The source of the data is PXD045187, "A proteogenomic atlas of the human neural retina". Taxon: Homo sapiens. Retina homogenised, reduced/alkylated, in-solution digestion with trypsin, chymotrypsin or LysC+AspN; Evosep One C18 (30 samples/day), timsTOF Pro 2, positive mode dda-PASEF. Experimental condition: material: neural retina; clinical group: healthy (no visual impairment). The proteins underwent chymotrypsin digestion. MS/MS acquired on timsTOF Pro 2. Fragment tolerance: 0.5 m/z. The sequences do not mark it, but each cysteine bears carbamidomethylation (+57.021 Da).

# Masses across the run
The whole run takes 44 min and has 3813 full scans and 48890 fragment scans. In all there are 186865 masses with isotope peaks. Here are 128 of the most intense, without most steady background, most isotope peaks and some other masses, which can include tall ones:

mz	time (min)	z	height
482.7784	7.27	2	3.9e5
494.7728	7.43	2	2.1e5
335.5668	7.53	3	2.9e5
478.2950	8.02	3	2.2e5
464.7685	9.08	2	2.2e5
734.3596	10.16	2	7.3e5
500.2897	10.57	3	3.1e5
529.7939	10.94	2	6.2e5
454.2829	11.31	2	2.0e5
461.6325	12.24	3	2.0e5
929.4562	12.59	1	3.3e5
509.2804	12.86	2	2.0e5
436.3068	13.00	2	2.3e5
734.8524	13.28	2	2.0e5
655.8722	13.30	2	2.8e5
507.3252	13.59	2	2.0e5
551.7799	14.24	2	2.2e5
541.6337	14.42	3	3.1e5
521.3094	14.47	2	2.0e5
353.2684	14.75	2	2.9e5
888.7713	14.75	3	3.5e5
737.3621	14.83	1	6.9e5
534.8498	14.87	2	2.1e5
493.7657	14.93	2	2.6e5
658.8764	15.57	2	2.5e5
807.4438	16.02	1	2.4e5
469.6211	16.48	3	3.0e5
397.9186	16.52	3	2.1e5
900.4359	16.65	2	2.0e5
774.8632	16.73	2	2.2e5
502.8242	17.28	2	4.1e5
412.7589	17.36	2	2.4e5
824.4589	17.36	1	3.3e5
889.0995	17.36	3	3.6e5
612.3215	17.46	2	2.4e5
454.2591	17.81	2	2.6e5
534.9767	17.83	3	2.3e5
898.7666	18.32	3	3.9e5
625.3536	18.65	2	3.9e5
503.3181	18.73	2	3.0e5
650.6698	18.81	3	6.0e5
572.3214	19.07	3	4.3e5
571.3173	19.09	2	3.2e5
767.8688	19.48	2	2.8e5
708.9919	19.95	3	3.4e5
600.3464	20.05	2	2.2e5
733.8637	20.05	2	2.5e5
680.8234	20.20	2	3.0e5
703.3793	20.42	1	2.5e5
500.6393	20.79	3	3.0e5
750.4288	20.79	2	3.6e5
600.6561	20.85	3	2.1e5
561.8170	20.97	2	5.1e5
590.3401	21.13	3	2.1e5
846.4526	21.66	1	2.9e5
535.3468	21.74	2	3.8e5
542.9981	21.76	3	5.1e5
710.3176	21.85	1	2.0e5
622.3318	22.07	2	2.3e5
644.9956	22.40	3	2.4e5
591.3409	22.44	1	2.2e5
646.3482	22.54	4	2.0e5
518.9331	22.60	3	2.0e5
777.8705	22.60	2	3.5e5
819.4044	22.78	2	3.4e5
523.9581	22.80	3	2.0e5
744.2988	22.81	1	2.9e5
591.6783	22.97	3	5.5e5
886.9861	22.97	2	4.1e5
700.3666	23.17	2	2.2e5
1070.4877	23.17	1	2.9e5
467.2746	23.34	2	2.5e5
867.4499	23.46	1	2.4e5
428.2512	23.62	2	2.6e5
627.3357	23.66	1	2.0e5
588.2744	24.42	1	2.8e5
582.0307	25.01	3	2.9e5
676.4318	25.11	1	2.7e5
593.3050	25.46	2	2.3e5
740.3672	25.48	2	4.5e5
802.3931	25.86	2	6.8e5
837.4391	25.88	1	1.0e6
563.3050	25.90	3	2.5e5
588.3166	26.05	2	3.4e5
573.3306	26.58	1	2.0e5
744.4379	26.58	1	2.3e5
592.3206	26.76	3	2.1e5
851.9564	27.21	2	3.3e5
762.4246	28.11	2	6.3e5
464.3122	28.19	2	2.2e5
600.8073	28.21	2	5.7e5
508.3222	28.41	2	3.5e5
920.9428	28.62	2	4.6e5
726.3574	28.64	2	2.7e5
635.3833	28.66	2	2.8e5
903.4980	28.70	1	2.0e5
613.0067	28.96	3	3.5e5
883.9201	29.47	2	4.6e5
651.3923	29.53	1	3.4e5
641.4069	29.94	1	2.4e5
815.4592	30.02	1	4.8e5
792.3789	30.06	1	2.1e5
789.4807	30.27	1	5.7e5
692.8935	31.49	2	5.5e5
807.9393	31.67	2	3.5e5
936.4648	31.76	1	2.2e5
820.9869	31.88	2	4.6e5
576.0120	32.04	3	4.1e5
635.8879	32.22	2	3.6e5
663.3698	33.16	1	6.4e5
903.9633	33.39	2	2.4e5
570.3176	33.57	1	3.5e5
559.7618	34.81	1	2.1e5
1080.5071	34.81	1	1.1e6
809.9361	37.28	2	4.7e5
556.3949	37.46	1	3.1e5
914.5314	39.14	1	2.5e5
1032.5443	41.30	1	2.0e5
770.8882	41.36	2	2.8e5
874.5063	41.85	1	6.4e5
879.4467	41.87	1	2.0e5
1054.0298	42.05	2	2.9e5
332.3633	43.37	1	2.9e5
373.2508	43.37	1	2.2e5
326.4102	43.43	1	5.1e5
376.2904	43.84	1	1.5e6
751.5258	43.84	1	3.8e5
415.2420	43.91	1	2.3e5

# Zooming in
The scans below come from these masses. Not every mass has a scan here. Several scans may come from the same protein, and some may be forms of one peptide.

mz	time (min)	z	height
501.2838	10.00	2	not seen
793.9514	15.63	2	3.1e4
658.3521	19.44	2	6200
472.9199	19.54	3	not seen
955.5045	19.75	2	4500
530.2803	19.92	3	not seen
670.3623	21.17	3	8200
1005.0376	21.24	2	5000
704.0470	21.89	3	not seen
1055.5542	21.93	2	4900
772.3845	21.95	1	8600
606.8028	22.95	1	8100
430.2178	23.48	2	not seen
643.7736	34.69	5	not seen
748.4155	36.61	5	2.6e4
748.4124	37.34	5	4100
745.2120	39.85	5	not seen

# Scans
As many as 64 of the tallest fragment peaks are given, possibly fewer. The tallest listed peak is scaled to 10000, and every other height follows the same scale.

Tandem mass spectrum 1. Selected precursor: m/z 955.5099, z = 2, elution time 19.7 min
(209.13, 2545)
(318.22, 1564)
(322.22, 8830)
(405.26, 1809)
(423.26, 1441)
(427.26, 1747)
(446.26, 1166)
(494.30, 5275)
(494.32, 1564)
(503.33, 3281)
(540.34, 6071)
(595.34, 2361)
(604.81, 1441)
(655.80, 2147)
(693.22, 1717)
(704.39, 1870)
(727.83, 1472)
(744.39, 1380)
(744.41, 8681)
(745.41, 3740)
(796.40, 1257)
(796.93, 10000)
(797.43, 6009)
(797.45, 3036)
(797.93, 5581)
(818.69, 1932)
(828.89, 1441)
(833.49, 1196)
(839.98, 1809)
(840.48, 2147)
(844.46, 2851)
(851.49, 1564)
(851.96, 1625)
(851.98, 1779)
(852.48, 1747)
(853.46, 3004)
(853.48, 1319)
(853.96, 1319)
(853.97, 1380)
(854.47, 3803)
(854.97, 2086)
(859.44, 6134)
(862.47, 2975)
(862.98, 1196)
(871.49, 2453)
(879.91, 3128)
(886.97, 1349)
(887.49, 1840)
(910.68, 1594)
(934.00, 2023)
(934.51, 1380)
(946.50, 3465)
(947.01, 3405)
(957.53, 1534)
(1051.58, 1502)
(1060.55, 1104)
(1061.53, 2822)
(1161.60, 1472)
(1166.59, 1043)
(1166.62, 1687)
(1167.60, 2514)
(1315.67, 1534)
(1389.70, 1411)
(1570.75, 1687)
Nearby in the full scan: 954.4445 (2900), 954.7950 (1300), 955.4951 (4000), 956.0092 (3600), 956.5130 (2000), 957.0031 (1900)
Ions assigned:
m/z 318.22: y2 +LW
m/z 446.26: y3 +K
m/z 503.33: y4 +G
m/z 744.41: y7 +GPS
m/z 859.44: y8 +D
m/z 1315.67: y12
m/z 886.97: y17^2
m/z 209.13: b2 +HA
m/z 322.22: b3 +I
m/z 423.26: b4 +T
m/z 494.30: b5 +A
m/z 595.34: b6 +T
m/z 851.49: b8 +QK
m/z 1051.58: b10 +TV
m/z 1166.62: b11 +D
m/z 704.39: b14^2 +GPS
m/z 796.93: b16^2 +GK
m/z 853.46: b17^2 +L
m/z 405.26: b4-H2O
m/z 833.49: b8-H2O
m/z 934.51: b9-H2O
m/z 1389.70: b14-H2O
m/z 946.50: precursor-H2O^2
m/z 745.41: y7 iso1
Best match: HAITATQKTVDGPSGKLW
Reliability: 99%
From: Glyceraldehyde-3-phosphate dehydrogenase (GAPDH, P04406)

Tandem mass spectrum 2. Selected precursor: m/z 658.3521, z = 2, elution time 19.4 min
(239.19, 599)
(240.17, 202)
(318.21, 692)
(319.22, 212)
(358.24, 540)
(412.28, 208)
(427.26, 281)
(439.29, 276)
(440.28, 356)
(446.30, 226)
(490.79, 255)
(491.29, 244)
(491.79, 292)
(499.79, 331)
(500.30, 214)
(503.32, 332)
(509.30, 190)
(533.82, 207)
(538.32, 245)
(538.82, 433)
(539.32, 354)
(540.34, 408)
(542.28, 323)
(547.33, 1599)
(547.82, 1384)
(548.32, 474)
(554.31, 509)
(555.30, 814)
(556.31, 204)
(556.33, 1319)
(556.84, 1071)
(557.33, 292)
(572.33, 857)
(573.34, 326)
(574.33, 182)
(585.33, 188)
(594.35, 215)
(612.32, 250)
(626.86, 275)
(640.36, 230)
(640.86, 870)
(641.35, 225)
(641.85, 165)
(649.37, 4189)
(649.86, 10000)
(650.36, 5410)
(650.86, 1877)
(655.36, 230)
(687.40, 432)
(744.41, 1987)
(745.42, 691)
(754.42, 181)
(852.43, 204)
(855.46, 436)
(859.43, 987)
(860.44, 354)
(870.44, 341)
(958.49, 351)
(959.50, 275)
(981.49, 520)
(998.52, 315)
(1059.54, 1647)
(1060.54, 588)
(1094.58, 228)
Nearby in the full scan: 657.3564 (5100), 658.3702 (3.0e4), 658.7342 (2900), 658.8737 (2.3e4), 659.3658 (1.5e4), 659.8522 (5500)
Compared with scan 1, the neutral mass is about 594.32 Da lighter. The peaks in common include scan 1's y2, y3, y4, y7 and y8. Shifted by that mass, divided by the ion's charge: that scan's b11 to 572.33 (b5 here), b17^2 to 556.33 (b11^2 here).
Ions assigned:
m/z 318.21: y2 +LW
m/z 446.30: y3 +K
m/z 503.32: y4 +G
m/z 687.40: y6 +PS
m/z 744.41: y7 +G
m/z 859.43: y8 +D
m/z 958.49: y9 +V
m/z 1059.54: y10 +T
m/z 594.35: y11^2 +K
m/z 358.24: b3 +QKT
m/z 572.33: b5 +VD
m/z 870.44: b9
m/z 998.52: b10 +K
m/z 556.33: b11^2 +L
m/z 239.19: b2-H2O
m/z 439.29: b4-H2O
m/z 440.28: b4-NH3
m/z 554.31: b5-H2O
m/z 555.30: b5-NH3
m/z 612.32: b6-NH3
m/z 852.43: b9-H2O
m/z 981.49: b10-NH3
m/z 1094.58: b11-NH3
m/z 547.33: b11-H2O^2
m/z 649.37: precursor-H2O^2
m/z 556.31: b5-NH3 iso1
m/z 745.42: y7 iso1
m/z 860.44: y8 iso1
m/z 959.50: y9 iso1
m/z 1060.54: y10 iso1
Best match: QKTVDGPSGKLW
Reliability: 99%
From: Glyceraldehyde-3-phosphate dehydrogenase (GAPDH, P04406)

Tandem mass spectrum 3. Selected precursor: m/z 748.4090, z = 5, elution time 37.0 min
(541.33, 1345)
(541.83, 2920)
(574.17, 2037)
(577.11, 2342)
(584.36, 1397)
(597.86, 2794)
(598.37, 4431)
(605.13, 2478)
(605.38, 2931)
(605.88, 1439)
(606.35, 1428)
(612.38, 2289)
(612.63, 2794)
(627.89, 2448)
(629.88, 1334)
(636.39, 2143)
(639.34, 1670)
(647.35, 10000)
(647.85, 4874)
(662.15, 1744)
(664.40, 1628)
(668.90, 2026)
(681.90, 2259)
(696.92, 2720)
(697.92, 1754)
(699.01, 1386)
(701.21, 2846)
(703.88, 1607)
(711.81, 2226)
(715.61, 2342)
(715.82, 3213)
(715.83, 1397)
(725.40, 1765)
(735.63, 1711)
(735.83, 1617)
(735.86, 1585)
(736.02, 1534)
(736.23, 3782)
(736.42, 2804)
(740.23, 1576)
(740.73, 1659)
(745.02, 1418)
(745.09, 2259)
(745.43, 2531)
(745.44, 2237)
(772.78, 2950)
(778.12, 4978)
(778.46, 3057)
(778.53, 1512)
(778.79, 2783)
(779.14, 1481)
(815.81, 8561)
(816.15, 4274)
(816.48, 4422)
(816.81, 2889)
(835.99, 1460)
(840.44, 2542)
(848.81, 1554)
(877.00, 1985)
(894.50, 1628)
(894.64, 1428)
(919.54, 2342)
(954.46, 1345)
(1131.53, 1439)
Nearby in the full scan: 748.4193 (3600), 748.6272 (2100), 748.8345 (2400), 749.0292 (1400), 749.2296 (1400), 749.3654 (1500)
Ions assigned:
m/z 647.35: y12^2
m/z 816.48: y25^3
m/z 778.12: b24^3
m/z 815.81: b25^3 +I
m/z 541.83: y5 or b5
Best match: RDGRGALQNIIPASTGAAKAVGKVIPELNGKLTGM[Oxidation]AF
Reliability: 90%
From: Glyceraldehyde-3-phosphate dehydrogenase (GAPDH, P04406)

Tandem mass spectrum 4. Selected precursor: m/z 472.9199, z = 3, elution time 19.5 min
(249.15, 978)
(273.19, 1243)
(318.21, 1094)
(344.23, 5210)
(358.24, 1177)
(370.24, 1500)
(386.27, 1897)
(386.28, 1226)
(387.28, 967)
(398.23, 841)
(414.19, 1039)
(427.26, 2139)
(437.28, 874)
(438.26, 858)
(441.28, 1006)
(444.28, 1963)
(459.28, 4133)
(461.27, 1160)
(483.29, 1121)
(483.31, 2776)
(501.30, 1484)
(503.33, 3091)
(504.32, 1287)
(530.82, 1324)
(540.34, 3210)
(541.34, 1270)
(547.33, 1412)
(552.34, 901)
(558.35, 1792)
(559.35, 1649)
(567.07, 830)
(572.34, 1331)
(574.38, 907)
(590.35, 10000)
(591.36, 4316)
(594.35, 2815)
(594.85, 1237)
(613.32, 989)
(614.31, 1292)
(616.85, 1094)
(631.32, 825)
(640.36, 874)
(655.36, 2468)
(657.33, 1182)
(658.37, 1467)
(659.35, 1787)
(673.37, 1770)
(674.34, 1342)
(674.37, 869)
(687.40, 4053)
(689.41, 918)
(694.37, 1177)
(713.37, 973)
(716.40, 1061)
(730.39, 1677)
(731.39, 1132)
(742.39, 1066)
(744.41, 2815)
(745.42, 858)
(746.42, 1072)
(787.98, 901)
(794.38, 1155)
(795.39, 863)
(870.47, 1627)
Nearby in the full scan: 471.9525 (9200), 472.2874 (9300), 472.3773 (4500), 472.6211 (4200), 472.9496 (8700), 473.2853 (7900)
Compared with scan 2, the neutral mass is about 101.05 Da heavier. The peaks in common include that scan's y2, y4, y6, y7 and y11^2. Moved by the same mass: that scan's b3 to 459.28 (b4 here), b5 to 673.37 (b6 here).
Ions assigned:
m/z 318.21: y2 +LW
m/z 503.33: y4 +GK
m/z 590.35: y5 +S
m/z 687.40: y6 +P
m/z 344.23: y6^2
m/z 744.41: y7 +G
m/z 594.35: y11^2
m/z 658.37: y12^2 +Q
m/z 358.24: b3 +TQK
m/z 459.28: b4 +T
m/z 558.35: b5 +V
m/z 673.37: b6 +D
m/z 730.39: b7 +G
m/z 414.19: b8^2 +P
m/z 572.34: y5-H2O
m/z 441.28: b4-H2O
m/z 540.34: b5-H2O
m/z 655.36: b6-H2O
m/z 504.32: y4 iso1
m/z 591.36: y5 iso1
m/z 745.42: y7 iso1
Best match: TQKTVDGPSGKLW
Reliability: 99%
From: Glyceraldehyde-3-phosphate dehydrogenase (GAPDH, P04406)

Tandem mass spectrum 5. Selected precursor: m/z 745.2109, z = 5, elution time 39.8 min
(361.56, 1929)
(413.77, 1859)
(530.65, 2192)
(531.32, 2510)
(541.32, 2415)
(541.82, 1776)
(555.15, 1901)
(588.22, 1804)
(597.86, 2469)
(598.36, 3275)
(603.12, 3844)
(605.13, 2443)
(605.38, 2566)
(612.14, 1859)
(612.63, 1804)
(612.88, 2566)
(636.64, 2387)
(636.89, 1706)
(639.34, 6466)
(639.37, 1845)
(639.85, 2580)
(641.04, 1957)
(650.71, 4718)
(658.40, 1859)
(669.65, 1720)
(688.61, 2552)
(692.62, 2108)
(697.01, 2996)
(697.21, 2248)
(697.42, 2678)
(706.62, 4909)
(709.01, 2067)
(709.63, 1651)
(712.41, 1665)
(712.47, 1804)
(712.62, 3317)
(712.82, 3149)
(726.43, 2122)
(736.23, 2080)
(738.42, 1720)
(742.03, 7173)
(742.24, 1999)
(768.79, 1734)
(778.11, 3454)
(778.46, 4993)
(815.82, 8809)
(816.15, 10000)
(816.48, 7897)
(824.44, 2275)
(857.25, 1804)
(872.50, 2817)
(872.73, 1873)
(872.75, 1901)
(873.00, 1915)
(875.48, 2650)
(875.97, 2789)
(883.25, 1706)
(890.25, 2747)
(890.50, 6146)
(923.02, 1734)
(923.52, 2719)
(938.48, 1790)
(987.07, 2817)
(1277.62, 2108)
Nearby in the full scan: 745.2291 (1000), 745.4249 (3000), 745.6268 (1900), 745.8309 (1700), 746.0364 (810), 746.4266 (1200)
Ions assigned:
m/z 639.34: y6
m/z 824.44: y8 +GK
m/z 938.48: y9 +N
m/z 1277.62: y12 +PEL
m/z 923.02: y18^2
m/z 987.07: y19^2 +K
m/z 726.43: b7
m/z 541.32: b10^2 +QNI
m/z 597.86: b11^2 +I
m/z 650.71: b20^3
m/z 778.46: b24^3
m/z 816.15: b25^3 +I
Best match: RDGRGALQNIIPASTGAAKAVGKVIPELNGKLTGMAF
Reliability: 90%
From: Glyceraldehyde-3-phosphate dehydrogenase (GAPDH, P04406)

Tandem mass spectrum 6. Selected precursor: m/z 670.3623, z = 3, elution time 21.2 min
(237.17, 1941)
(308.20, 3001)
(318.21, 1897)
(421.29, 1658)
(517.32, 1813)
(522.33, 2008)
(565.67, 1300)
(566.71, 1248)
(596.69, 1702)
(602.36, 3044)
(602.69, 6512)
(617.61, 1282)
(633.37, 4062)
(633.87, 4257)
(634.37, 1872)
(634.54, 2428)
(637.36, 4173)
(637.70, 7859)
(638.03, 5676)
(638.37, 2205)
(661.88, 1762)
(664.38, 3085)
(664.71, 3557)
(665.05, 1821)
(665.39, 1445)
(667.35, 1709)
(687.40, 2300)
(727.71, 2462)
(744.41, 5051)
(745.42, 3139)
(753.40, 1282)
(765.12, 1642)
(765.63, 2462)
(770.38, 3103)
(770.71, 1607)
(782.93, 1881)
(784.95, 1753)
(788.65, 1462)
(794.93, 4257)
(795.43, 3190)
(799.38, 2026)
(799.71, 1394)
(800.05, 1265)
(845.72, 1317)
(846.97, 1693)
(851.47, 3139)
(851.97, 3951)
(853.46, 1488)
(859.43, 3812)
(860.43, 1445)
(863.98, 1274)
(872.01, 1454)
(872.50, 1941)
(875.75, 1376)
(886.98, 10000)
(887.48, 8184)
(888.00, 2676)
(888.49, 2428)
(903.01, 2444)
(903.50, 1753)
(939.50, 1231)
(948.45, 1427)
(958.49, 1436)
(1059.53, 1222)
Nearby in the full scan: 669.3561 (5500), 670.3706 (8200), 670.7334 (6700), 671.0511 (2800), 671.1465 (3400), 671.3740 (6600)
Compared with scan 1, the neutral mass is about 99.06 Da heavier. The peaks in common include scan 1's y2, y7, y8 and y17^2. Moved by the same mass, divided by the ion's charge: scan 1's b2 to 308.20 (b3 here), b3 to 421.29 (b4 here), b4 to 522.33 (b5 here), b17^2 to 903.01 (b18^2 here).
Ions assigned:
m/z 318.21: y2 +LW
m/z 687.40: y6
m/z 744.41: y7 +G
m/z 859.43: y8 +D
m/z 958.49: y9 +V
m/z 1059.53: y10 +T
m/z 794.93: y15^2
m/z 851.47: y16^2 +I
m/z 886.98: y17^2 +A
m/z 637.70: y18^3 +H
m/z 237.17: b2 +VH
m/z 308.20: b3 +A
m/z 421.29: b4 +I
m/z 522.33: b5 +T
m/z 633.37: b12^2
m/z 661.88: b13^2 +G
m/z 903.01: b18^2
m/z 602.69: b18^3
m/z 517.32: b10-H2O^2
m/z 664.71: precursor-H2O^3
m/z 745.42: y7 iso1
m/z 860.43: y8 iso1
Best match: VHAITATQKTVDGPSGKLW
Reliability: 99%
From: Glyceraldehyde-3-phosphate dehydrogenase (GAPDH, P04406)

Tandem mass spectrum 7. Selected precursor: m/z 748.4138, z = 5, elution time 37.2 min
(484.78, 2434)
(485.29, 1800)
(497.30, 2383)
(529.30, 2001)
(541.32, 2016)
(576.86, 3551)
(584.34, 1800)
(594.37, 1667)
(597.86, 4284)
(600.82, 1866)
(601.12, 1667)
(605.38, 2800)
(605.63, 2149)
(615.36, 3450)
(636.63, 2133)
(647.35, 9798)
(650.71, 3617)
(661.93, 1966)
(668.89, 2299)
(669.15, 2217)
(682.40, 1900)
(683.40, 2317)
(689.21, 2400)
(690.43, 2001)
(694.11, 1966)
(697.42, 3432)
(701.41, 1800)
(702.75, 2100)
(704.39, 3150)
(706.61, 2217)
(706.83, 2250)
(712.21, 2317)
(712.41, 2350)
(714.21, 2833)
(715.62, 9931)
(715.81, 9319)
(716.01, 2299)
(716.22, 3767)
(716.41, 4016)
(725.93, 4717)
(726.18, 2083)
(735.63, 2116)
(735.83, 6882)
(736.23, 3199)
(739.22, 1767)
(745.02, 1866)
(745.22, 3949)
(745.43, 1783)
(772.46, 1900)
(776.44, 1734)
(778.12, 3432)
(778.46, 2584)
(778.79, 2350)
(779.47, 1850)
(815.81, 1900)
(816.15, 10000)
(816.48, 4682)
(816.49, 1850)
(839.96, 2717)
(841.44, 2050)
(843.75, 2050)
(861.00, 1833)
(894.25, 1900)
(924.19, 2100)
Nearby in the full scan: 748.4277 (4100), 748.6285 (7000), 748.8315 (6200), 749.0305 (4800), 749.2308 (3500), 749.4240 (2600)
Ions assigned:
m/z 725.93: b7
m/z 484.78: b4 or b9^2
Best match: RDGRGALQNIIPASTGAAKAVGKVIPELNGKLTGM[Oxidation]AF
Reliability: 90%
From: Glyceraldehyde-3-phosphate dehydrogenase (GAPDH, P04406)

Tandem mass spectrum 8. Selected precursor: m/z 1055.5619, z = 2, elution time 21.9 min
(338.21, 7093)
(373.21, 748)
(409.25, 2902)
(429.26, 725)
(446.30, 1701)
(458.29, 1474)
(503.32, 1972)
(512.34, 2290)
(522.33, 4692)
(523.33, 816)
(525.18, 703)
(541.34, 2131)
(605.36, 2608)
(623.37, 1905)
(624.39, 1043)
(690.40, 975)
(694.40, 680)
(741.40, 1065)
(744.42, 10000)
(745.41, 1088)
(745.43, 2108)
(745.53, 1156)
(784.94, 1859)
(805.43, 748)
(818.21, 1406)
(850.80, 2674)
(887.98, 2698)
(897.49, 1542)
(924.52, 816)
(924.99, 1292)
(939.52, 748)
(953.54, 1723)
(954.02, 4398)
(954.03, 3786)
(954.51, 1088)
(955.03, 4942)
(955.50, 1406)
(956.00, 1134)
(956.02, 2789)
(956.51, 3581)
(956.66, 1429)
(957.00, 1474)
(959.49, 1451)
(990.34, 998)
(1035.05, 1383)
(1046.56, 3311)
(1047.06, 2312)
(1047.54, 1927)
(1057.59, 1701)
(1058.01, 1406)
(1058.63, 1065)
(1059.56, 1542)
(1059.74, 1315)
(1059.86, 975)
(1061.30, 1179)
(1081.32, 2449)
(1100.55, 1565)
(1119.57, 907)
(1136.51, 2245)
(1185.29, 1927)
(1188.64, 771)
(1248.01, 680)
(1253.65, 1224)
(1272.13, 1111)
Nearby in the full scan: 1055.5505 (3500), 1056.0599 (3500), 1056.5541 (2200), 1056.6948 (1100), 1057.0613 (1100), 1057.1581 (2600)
Compared with scan 6, the neutral mass is about 101.04 Da heavier. Recurring here: that scan's y7 and y10. Shifted by that mass, divided by the ion's charge: scan 6's b2 to 338.21 (b3 here), b3 to 409.25 (b4 here), b4 to 522.33 (b5 here), b5 to 623.37 (b6 here), b18^2 to 954.02 (b19^2 here).
Ions assigned:
m/z 446.30: y3 +KLW
m/z 503.32: y4 +G
m/z 744.42: y7 +GPS
m/z 1059.56: y10 +TVD
m/z 955.50: y18^2
m/z 338.21: b3 +TVH
m/z 409.25: b4 +A
m/z 522.33: b5 +I
m/z 623.37: b6 +T
m/z 694.40: b7 +A
m/z 954.02: b19^2
m/z 429.26: y3-NH3
m/z 605.36: b6-H2O
m/z 1046.56: precursor-H2O^2
m/z 523.33: b5 iso1
m/z 745.41: y7 iso1
Best match: TVHAITATQKTVDGPSGKLW
Reliability: 99%
From: Glyceraldehyde-3-phosphate dehydrogenase (GAPDH, P04406)

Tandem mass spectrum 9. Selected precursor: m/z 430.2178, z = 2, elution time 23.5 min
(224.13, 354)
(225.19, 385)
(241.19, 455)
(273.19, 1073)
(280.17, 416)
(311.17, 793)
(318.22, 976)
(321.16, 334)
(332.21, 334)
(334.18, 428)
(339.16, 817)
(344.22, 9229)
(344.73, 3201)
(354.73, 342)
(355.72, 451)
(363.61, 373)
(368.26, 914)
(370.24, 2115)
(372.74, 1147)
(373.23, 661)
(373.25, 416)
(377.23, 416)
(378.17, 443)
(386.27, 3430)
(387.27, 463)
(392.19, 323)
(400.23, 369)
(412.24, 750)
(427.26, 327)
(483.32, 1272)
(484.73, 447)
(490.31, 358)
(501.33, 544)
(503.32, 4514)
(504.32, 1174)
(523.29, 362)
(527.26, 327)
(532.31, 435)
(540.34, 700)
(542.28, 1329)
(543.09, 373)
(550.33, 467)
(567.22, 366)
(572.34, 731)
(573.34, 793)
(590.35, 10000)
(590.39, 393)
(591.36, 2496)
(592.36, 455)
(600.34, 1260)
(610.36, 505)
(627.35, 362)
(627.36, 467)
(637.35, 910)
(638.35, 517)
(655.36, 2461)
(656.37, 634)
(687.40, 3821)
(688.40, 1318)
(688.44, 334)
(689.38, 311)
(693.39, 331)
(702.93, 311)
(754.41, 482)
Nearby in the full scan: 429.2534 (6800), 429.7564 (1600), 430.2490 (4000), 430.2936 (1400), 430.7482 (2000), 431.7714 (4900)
Relative to scan 2, the neutral mass is about 456.27 Da lighter. The peaks in common include scan 2's y2, y4 and y6. Shifted by that mass: scan 2's b10 to 542.28 (b6 here).
Ions assigned:
m/z 318.22: y2 +LW
m/z 503.32: y4 +GK
m/z 590.35: y5 +S
m/z 687.40: y6 +P
m/z 344.22: y6^2
m/z 372.74: y7^2 +G
m/z 542.28: b6
m/z 655.36: b7 +L
m/z 572.34: y5-H2O
m/z 573.34: y5-NH3
m/z 339.16: b4-H2O
m/z 637.35: b7-H2O
m/z 504.32: y4 iso1
m/z 543.09: b6 iso1
m/z 656.37: b7 iso1
m/z 688.40: y6 iso1
Best match: DGPSGKLW
Reliability: 99%
From: Glyceraldehyde-3-phosphate dehydrogenase (GAPDH, P04406)

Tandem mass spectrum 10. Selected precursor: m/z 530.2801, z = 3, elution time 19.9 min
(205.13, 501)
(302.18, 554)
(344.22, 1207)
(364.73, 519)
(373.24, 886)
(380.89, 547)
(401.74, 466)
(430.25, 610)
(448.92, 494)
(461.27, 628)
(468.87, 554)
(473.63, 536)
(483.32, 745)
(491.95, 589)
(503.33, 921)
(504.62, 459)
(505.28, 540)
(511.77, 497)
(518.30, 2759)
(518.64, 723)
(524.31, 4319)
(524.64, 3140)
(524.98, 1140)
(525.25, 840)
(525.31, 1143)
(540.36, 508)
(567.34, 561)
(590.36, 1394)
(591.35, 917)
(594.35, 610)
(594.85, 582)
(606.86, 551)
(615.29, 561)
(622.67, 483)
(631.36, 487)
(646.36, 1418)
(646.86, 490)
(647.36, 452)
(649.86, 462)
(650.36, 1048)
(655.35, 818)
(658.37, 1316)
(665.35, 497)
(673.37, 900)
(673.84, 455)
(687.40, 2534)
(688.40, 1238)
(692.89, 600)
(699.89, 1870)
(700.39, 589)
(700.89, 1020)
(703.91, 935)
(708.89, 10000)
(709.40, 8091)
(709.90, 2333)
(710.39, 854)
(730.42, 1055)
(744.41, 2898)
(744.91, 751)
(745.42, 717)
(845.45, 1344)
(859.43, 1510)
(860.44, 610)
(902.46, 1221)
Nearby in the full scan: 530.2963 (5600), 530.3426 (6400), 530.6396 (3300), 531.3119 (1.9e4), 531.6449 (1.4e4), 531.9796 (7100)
Compared with scan 4, this peptide measures about 172.08 Da heavier. Recurring here: scan 4's y4, y5, y6, y6^2, y11^2 and y12^2. Moved by the same mass: scan 4's b4 to 631.36 (b6 here), b5 to 730.42 (b7 here), b6 to 845.45 (b8 here), b7 to 902.46 (b9 here).
Ions assigned:
m/z 205.13: y1 +W
m/z 503.33: y4 +GKL
m/z 590.36: y5 +S
m/z 687.40: y6 +P
m/z 344.22: y6^2
m/z 859.43: y8 +DG
m/z 430.25: y8^2
m/z 594.35: y11^2 +KTV
m/z 658.37: y12^2 +Q
m/z 708.89: y13^2 +T
m/z 631.36: b6
m/z 730.42: b7 +V
m/z 845.45: b8 +D
m/z 902.46: b9 +G
m/z 692.89: b14^2
m/z 699.89: y13-H2O^2
m/z 744.41: y7 or y14^2
m/z 524.31: precursor-H2O^3
m/z 688.40: y6 iso1
m/z 860.44: y8 iso1
Best match: TATQKTVDGPSGKLW
Reliability: 99%
From: Glyceraldehyde-3-phosphate dehydrogenase (GAPDH, P04406)

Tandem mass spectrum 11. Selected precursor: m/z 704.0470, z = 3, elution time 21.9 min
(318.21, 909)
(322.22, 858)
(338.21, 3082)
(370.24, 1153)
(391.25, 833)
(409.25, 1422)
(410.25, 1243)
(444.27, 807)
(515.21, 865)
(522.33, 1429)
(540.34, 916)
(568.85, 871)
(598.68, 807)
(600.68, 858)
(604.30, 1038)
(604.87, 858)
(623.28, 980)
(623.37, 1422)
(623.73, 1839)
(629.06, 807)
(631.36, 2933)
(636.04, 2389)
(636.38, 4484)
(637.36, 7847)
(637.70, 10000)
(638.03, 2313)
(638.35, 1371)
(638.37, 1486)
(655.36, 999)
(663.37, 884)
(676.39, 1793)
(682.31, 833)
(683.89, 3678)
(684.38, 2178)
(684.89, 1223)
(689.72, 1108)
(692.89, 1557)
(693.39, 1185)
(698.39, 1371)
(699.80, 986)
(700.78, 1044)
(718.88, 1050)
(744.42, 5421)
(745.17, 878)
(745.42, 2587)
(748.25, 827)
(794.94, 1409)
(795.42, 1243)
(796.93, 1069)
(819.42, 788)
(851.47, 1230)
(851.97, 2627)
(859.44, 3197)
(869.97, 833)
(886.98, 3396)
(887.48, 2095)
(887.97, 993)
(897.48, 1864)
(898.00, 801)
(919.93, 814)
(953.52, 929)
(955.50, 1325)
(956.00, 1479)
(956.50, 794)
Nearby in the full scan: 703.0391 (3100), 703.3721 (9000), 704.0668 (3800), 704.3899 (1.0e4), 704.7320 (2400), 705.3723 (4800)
The same neutral mass as scan 8, at another charge and at about the same time. Shared peaks include scan 8's b3, b4, b5, b6, b19^2, y7 and y18^2.
Ions assigned:
m/z 318.21: y2 +LW
m/z 744.42: y7
m/z 859.44: y8 +D
m/z 794.94: y15^2
m/z 851.47: y16^2 +I
m/z 886.98: y17^2 +A
m/z 955.50: y18^2 +H
m/z 637.70: y18^3
m/z 338.21: b3 +TVH
m/z 409.25: b4 +A
m/z 522.33: b5 +I
m/z 623.37: b6 +T
m/z 795.42: b8 +AT
m/z 683.89: b13^2
m/z 953.52: b19^2
m/z 636.38: b19^3
m/z 391.25: b4-H2O
m/z 676.39: b7-H2O
m/z 698.39: precursor-H2O^3
Best match: TVHAITATQKTVDGPSGKLW
Reliability: 99%
From: Glyceraldehyde-3-phosphate dehydrogenase (GAPDH, P04406)

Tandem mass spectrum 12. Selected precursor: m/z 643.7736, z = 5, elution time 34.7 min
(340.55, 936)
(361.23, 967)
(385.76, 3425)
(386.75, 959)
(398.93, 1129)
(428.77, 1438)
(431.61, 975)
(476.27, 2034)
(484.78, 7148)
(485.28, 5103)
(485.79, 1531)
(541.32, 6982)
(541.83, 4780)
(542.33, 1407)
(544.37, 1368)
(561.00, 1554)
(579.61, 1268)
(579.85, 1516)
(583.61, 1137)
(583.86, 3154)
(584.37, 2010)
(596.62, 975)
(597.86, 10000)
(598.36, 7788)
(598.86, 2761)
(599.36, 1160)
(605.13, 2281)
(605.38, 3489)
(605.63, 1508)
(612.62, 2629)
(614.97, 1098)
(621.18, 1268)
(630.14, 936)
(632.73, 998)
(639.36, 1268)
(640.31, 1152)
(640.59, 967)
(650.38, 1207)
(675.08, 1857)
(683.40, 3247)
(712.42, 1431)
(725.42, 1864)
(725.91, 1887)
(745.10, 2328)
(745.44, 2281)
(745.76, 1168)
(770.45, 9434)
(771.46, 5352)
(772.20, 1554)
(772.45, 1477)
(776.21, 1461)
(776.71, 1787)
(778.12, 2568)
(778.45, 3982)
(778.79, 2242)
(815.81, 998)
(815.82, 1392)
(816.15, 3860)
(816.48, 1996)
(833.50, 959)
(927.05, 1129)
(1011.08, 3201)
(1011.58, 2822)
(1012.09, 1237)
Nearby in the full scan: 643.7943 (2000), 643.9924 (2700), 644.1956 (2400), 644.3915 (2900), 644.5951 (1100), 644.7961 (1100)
Against scan 5, this peptide measures about 507.19 Da lighter. Recurring here: that scan's b10^2 and b11^2. Shifted by that mass: that scan's y12 to 770.45 (y7 here).
Ions assigned:
m/z 544.37: y5
m/z 770.45: y7 +PE
m/z 385.76: y7^2
m/z 927.05: y19^2
m/z 1011.08: y21^2 +PA
m/z 484.78: b9^2
m/z 541.32: b10^2 +I
m/z 597.86: b11^2 +I
m/z 725.42: b14^2 +PAS
m/z 683.40: b21^3
m/z 771.46: y7 iso1
Best match: RDGRGALQNIIPASTGAAKAVGKVIPELNGKL
Reliability: 99%
From: Glyceraldehyde-3-phosphate dehydrogenase (GAPDH, P04406)

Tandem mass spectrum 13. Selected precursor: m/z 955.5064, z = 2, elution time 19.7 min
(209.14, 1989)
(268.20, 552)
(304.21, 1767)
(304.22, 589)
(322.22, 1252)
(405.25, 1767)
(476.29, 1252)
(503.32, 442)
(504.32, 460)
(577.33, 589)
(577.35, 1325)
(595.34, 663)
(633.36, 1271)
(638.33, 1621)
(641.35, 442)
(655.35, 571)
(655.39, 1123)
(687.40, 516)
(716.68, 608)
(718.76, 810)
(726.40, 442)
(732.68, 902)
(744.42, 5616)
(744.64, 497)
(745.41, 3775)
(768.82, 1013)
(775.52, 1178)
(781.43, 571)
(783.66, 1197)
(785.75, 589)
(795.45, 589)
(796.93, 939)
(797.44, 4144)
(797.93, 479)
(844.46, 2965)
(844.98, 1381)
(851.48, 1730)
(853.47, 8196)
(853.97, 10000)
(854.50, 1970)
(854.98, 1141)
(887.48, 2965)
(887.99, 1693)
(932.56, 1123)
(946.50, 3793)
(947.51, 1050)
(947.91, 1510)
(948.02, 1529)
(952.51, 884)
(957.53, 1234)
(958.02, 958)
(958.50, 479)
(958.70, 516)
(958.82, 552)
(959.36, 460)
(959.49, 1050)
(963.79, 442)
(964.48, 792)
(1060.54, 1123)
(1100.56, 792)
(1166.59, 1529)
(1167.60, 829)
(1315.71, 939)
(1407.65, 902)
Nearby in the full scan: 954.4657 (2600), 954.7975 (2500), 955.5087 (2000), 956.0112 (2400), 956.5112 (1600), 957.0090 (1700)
Same precursor as scan 1 and at about the same time. Recurring here: scan 1's b6, b8, b11, b16^2, b17^2, y4, y7 and y12.
Ions assigned:
m/z 503.32: y4
m/z 687.40: y6 +PS
m/z 744.42: y7 +G
m/z 1315.71: y12
m/z 209.14: b2 +HA
m/z 322.22: b3 +I
m/z 595.34: b6 +TAT
m/z 851.48: b8 +QK
m/z 952.51: b9 +T
m/z 1166.59: b11 +VD
m/z 1407.65: b14 +GPS
m/z 796.93: b16^2 +GK
m/z 853.47: b17^2 +L
m/z 726.40: y7-H2O
m/z 304.21: b3-H2O
m/z 405.25: b4-H2O
m/z 476.29: b5-H2O
m/z 577.35: b6-H2O
m/z 946.50: precursor-H2O^2
m/z 1167.60: b11 iso1
Best match: HAITATQKTVDGPSGKLW
Reliability: 99%
From: Glyceraldehyde-3-phosphate dehydrogenase (GAPDH, P04406)

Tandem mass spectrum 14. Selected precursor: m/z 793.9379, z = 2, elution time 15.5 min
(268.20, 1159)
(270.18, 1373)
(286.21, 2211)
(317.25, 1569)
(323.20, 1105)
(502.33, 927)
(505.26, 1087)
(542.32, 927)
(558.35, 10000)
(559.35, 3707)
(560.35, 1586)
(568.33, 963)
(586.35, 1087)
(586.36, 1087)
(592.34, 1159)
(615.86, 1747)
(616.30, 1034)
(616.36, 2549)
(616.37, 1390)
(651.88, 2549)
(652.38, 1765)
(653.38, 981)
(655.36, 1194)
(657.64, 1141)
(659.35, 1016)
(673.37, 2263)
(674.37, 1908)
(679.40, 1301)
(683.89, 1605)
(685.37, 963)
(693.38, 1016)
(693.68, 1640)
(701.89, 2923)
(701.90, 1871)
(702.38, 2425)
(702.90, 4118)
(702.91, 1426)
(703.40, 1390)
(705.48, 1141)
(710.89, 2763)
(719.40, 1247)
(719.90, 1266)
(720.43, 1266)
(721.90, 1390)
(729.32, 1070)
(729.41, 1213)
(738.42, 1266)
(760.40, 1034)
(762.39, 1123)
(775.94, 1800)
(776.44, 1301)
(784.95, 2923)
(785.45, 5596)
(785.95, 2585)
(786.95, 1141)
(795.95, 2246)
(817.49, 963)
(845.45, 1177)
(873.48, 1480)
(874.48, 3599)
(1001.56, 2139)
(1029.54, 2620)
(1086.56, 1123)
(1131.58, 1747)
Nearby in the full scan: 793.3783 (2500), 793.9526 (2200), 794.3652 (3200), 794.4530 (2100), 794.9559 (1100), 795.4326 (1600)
Ions assigned:
m/z 317.25: y3 +GKL
m/z 558.35: y6 +GPS
m/z 673.37: y7 +D
m/z 873.48: y9 +TV
m/z 1001.56: y10 +K
m/z 615.86: y12^2 +TQ
m/z 701.89: y14^2 +TA
m/z 286.21: b3 +AIT
m/z 586.35: b6 +ATQ
m/z 1029.54: b10
m/z 1086.56: b11 +G
m/z 268.20: b3-H2O
m/z 568.33: b6-H2O
m/z 784.95: precursor-H2O^2
m/z 559.35: y6 iso1
Best match: AITATQKTVDGPSGKL
Reliability: 99%
From: Glyceraldehyde-3-phosphate dehydrogenase (GAPDH, P04406)

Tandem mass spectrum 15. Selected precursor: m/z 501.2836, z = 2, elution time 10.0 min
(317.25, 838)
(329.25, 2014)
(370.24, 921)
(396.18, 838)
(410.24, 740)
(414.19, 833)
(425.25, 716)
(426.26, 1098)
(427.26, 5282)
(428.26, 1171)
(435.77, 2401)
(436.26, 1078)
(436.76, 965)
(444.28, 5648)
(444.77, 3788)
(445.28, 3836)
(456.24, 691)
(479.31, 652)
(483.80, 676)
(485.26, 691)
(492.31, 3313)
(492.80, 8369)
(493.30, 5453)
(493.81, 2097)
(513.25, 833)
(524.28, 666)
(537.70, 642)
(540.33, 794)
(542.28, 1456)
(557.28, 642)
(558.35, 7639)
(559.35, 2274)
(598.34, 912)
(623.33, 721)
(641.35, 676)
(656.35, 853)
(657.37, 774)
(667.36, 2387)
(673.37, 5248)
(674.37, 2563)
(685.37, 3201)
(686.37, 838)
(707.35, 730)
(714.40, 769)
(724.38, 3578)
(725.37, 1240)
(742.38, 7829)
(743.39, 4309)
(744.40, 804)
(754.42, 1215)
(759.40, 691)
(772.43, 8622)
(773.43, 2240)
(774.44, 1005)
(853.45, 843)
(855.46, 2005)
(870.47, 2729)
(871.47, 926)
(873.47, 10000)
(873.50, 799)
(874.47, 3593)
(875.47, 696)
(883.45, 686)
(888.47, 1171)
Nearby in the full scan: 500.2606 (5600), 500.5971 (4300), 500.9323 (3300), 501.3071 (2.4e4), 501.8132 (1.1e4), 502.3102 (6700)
Relative to scan 14, this peptide measures about 585.31 Da lighter. Recurring here: that scan's y3, y6, y7 and y9. Shifted by that mass: scan 14's b10 to 444.28 (b4 here).
Ions assigned:
m/z 317.25: y3 +GKL
m/z 558.35: y6 +GPS
m/z 673.37: y7 +D
m/z 772.43: y8 +V
m/z 873.47: y9 +T
m/z 329.25: b3 +KTV
m/z 444.28: b4 +D
m/z 598.34: b6 +GP
m/z 685.37: b7 +S
m/z 742.38: b8 +G
m/z 870.47: b9 +K
m/z 540.33: y6-H2O
m/z 656.35: y7-NH3
m/z 754.42: y8-H2O
m/z 855.46: y9-H2O
m/z 426.26: b4-H2O
m/z 427.26: b4-NH3
m/z 667.36: b7-H2O
m/z 724.38: b8-H2O
m/z 853.45: b9-NH3
m/z 714.40: a8
m/z 492.31: precursor-H2O^2
m/z 428.26: b4-NH3 iso1
m/z 559.35: y6 iso1
m/z 674.37: y7 iso1
m/z 686.37: b7 iso1
m/z 743.39: b8 iso1
m/z 773.43: y8 iso1
m/z 871.47: b9 iso1
Best match: KTVDGPSGKL
Reliability: 98%
From: Glyceraldehyde-3-phosphate dehydrogenase (GAPDH, P04406)

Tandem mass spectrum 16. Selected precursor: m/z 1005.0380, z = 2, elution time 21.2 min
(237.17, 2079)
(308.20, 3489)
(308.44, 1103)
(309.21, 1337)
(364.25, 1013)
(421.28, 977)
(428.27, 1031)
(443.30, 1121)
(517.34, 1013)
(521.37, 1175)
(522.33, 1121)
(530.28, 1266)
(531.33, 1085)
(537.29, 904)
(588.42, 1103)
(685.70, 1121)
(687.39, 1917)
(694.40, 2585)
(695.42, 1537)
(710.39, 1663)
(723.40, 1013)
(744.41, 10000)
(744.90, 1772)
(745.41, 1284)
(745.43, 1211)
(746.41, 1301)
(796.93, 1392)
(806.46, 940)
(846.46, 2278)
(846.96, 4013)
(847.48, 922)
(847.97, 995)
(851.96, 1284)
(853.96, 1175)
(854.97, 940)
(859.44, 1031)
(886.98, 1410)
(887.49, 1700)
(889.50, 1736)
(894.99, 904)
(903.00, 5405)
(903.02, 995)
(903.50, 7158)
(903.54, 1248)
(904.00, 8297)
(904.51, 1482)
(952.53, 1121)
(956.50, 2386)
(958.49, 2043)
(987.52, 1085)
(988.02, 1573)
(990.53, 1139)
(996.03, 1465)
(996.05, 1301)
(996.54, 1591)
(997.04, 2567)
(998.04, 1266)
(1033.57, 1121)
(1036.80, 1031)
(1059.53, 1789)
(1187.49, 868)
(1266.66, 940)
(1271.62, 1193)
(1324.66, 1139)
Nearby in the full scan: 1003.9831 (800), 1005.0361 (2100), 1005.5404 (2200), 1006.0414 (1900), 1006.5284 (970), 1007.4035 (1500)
Same neutral mass as scan 6, in a different charge state and at about the same time. Recurring here: that scan's b5, b18^2, y6, y7, y8, y9, y10 and y17^2.
Ions assigned:
m/z 687.39: y6
m/z 744.41: y7 +G
m/z 859.44: y8 +D
m/z 958.49: y9 +V
m/z 1059.53: y10 +T
m/z 530.28: y10^2
m/z 886.98: y17^2
m/z 237.17: b2 +VH
m/z 308.20: b3 +A
m/z 421.28: b4 +I
m/z 522.33: b5 +T
m/z 694.40: b7 +AT
m/z 903.50: b18^2
m/z 428.27: y3-H2O
m/z 1033.57: b10-H2O
m/z 996.03: precursor-H2O^2
m/z 695.42: b7 iso1
Best match: VHAITATQKTVDGPSGKLW
Reliability: 99%
From: Glyceraldehyde-3-phosphate dehydrogenase (GAPDH, P04406)

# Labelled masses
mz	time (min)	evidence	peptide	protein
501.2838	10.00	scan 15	KTVDGPSGKL	GAPDH
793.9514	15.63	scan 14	AITATQKTVDGPSGKL	GAPDH
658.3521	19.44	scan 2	QKTVDGPSGKLW	GAPDH
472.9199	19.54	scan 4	TQKTVDGPSGKLW	GAPDH
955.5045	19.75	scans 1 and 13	HAITATQKTVDGPSGKLW	GAPDH
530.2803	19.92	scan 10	TATQKTVDGPSGKLW	GAPDH
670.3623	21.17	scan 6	VHAITATQKTVDGPSGKLW	GAPDH
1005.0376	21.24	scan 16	VHAITATQKTVDGPSGKLW	GAPDH
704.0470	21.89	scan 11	TVHAITATQKTVDGPSGKLW	GAPDH
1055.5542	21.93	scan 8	TVHAITATQKTVDGPSGKLW	GAPDH
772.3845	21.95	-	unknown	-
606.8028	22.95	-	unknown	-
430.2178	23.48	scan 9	DGPSGKLW	GAPDH
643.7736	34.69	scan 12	RDGRGALQNIIPASTGAAKAVGKVIPELNGKL	GAPDH
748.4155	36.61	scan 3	RDGRGALQNIIPASTGAAKAVGKVIPELNGKLTGM[Oxidation]AF	GAPDH
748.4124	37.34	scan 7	RDGRGALQNIIPASTGAAKAVGKVIPELNGKLTGM[Oxidation]AF	GAPDH
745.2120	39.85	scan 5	RDGRGALQNIIPASTGAAKAVGKVIPELNGKLTGMAF	GAPDH

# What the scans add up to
- Scans 1, 2, 3, 4, 5, 6, 7, 8, 9, 10, 11, 12, 13, 14, 15 and 16: 11 peptides of Glyceraldehyde-3-phosphate dehydrogenase (GAPDH, P04406). These scans cover residues 177-233 of its 335 residues.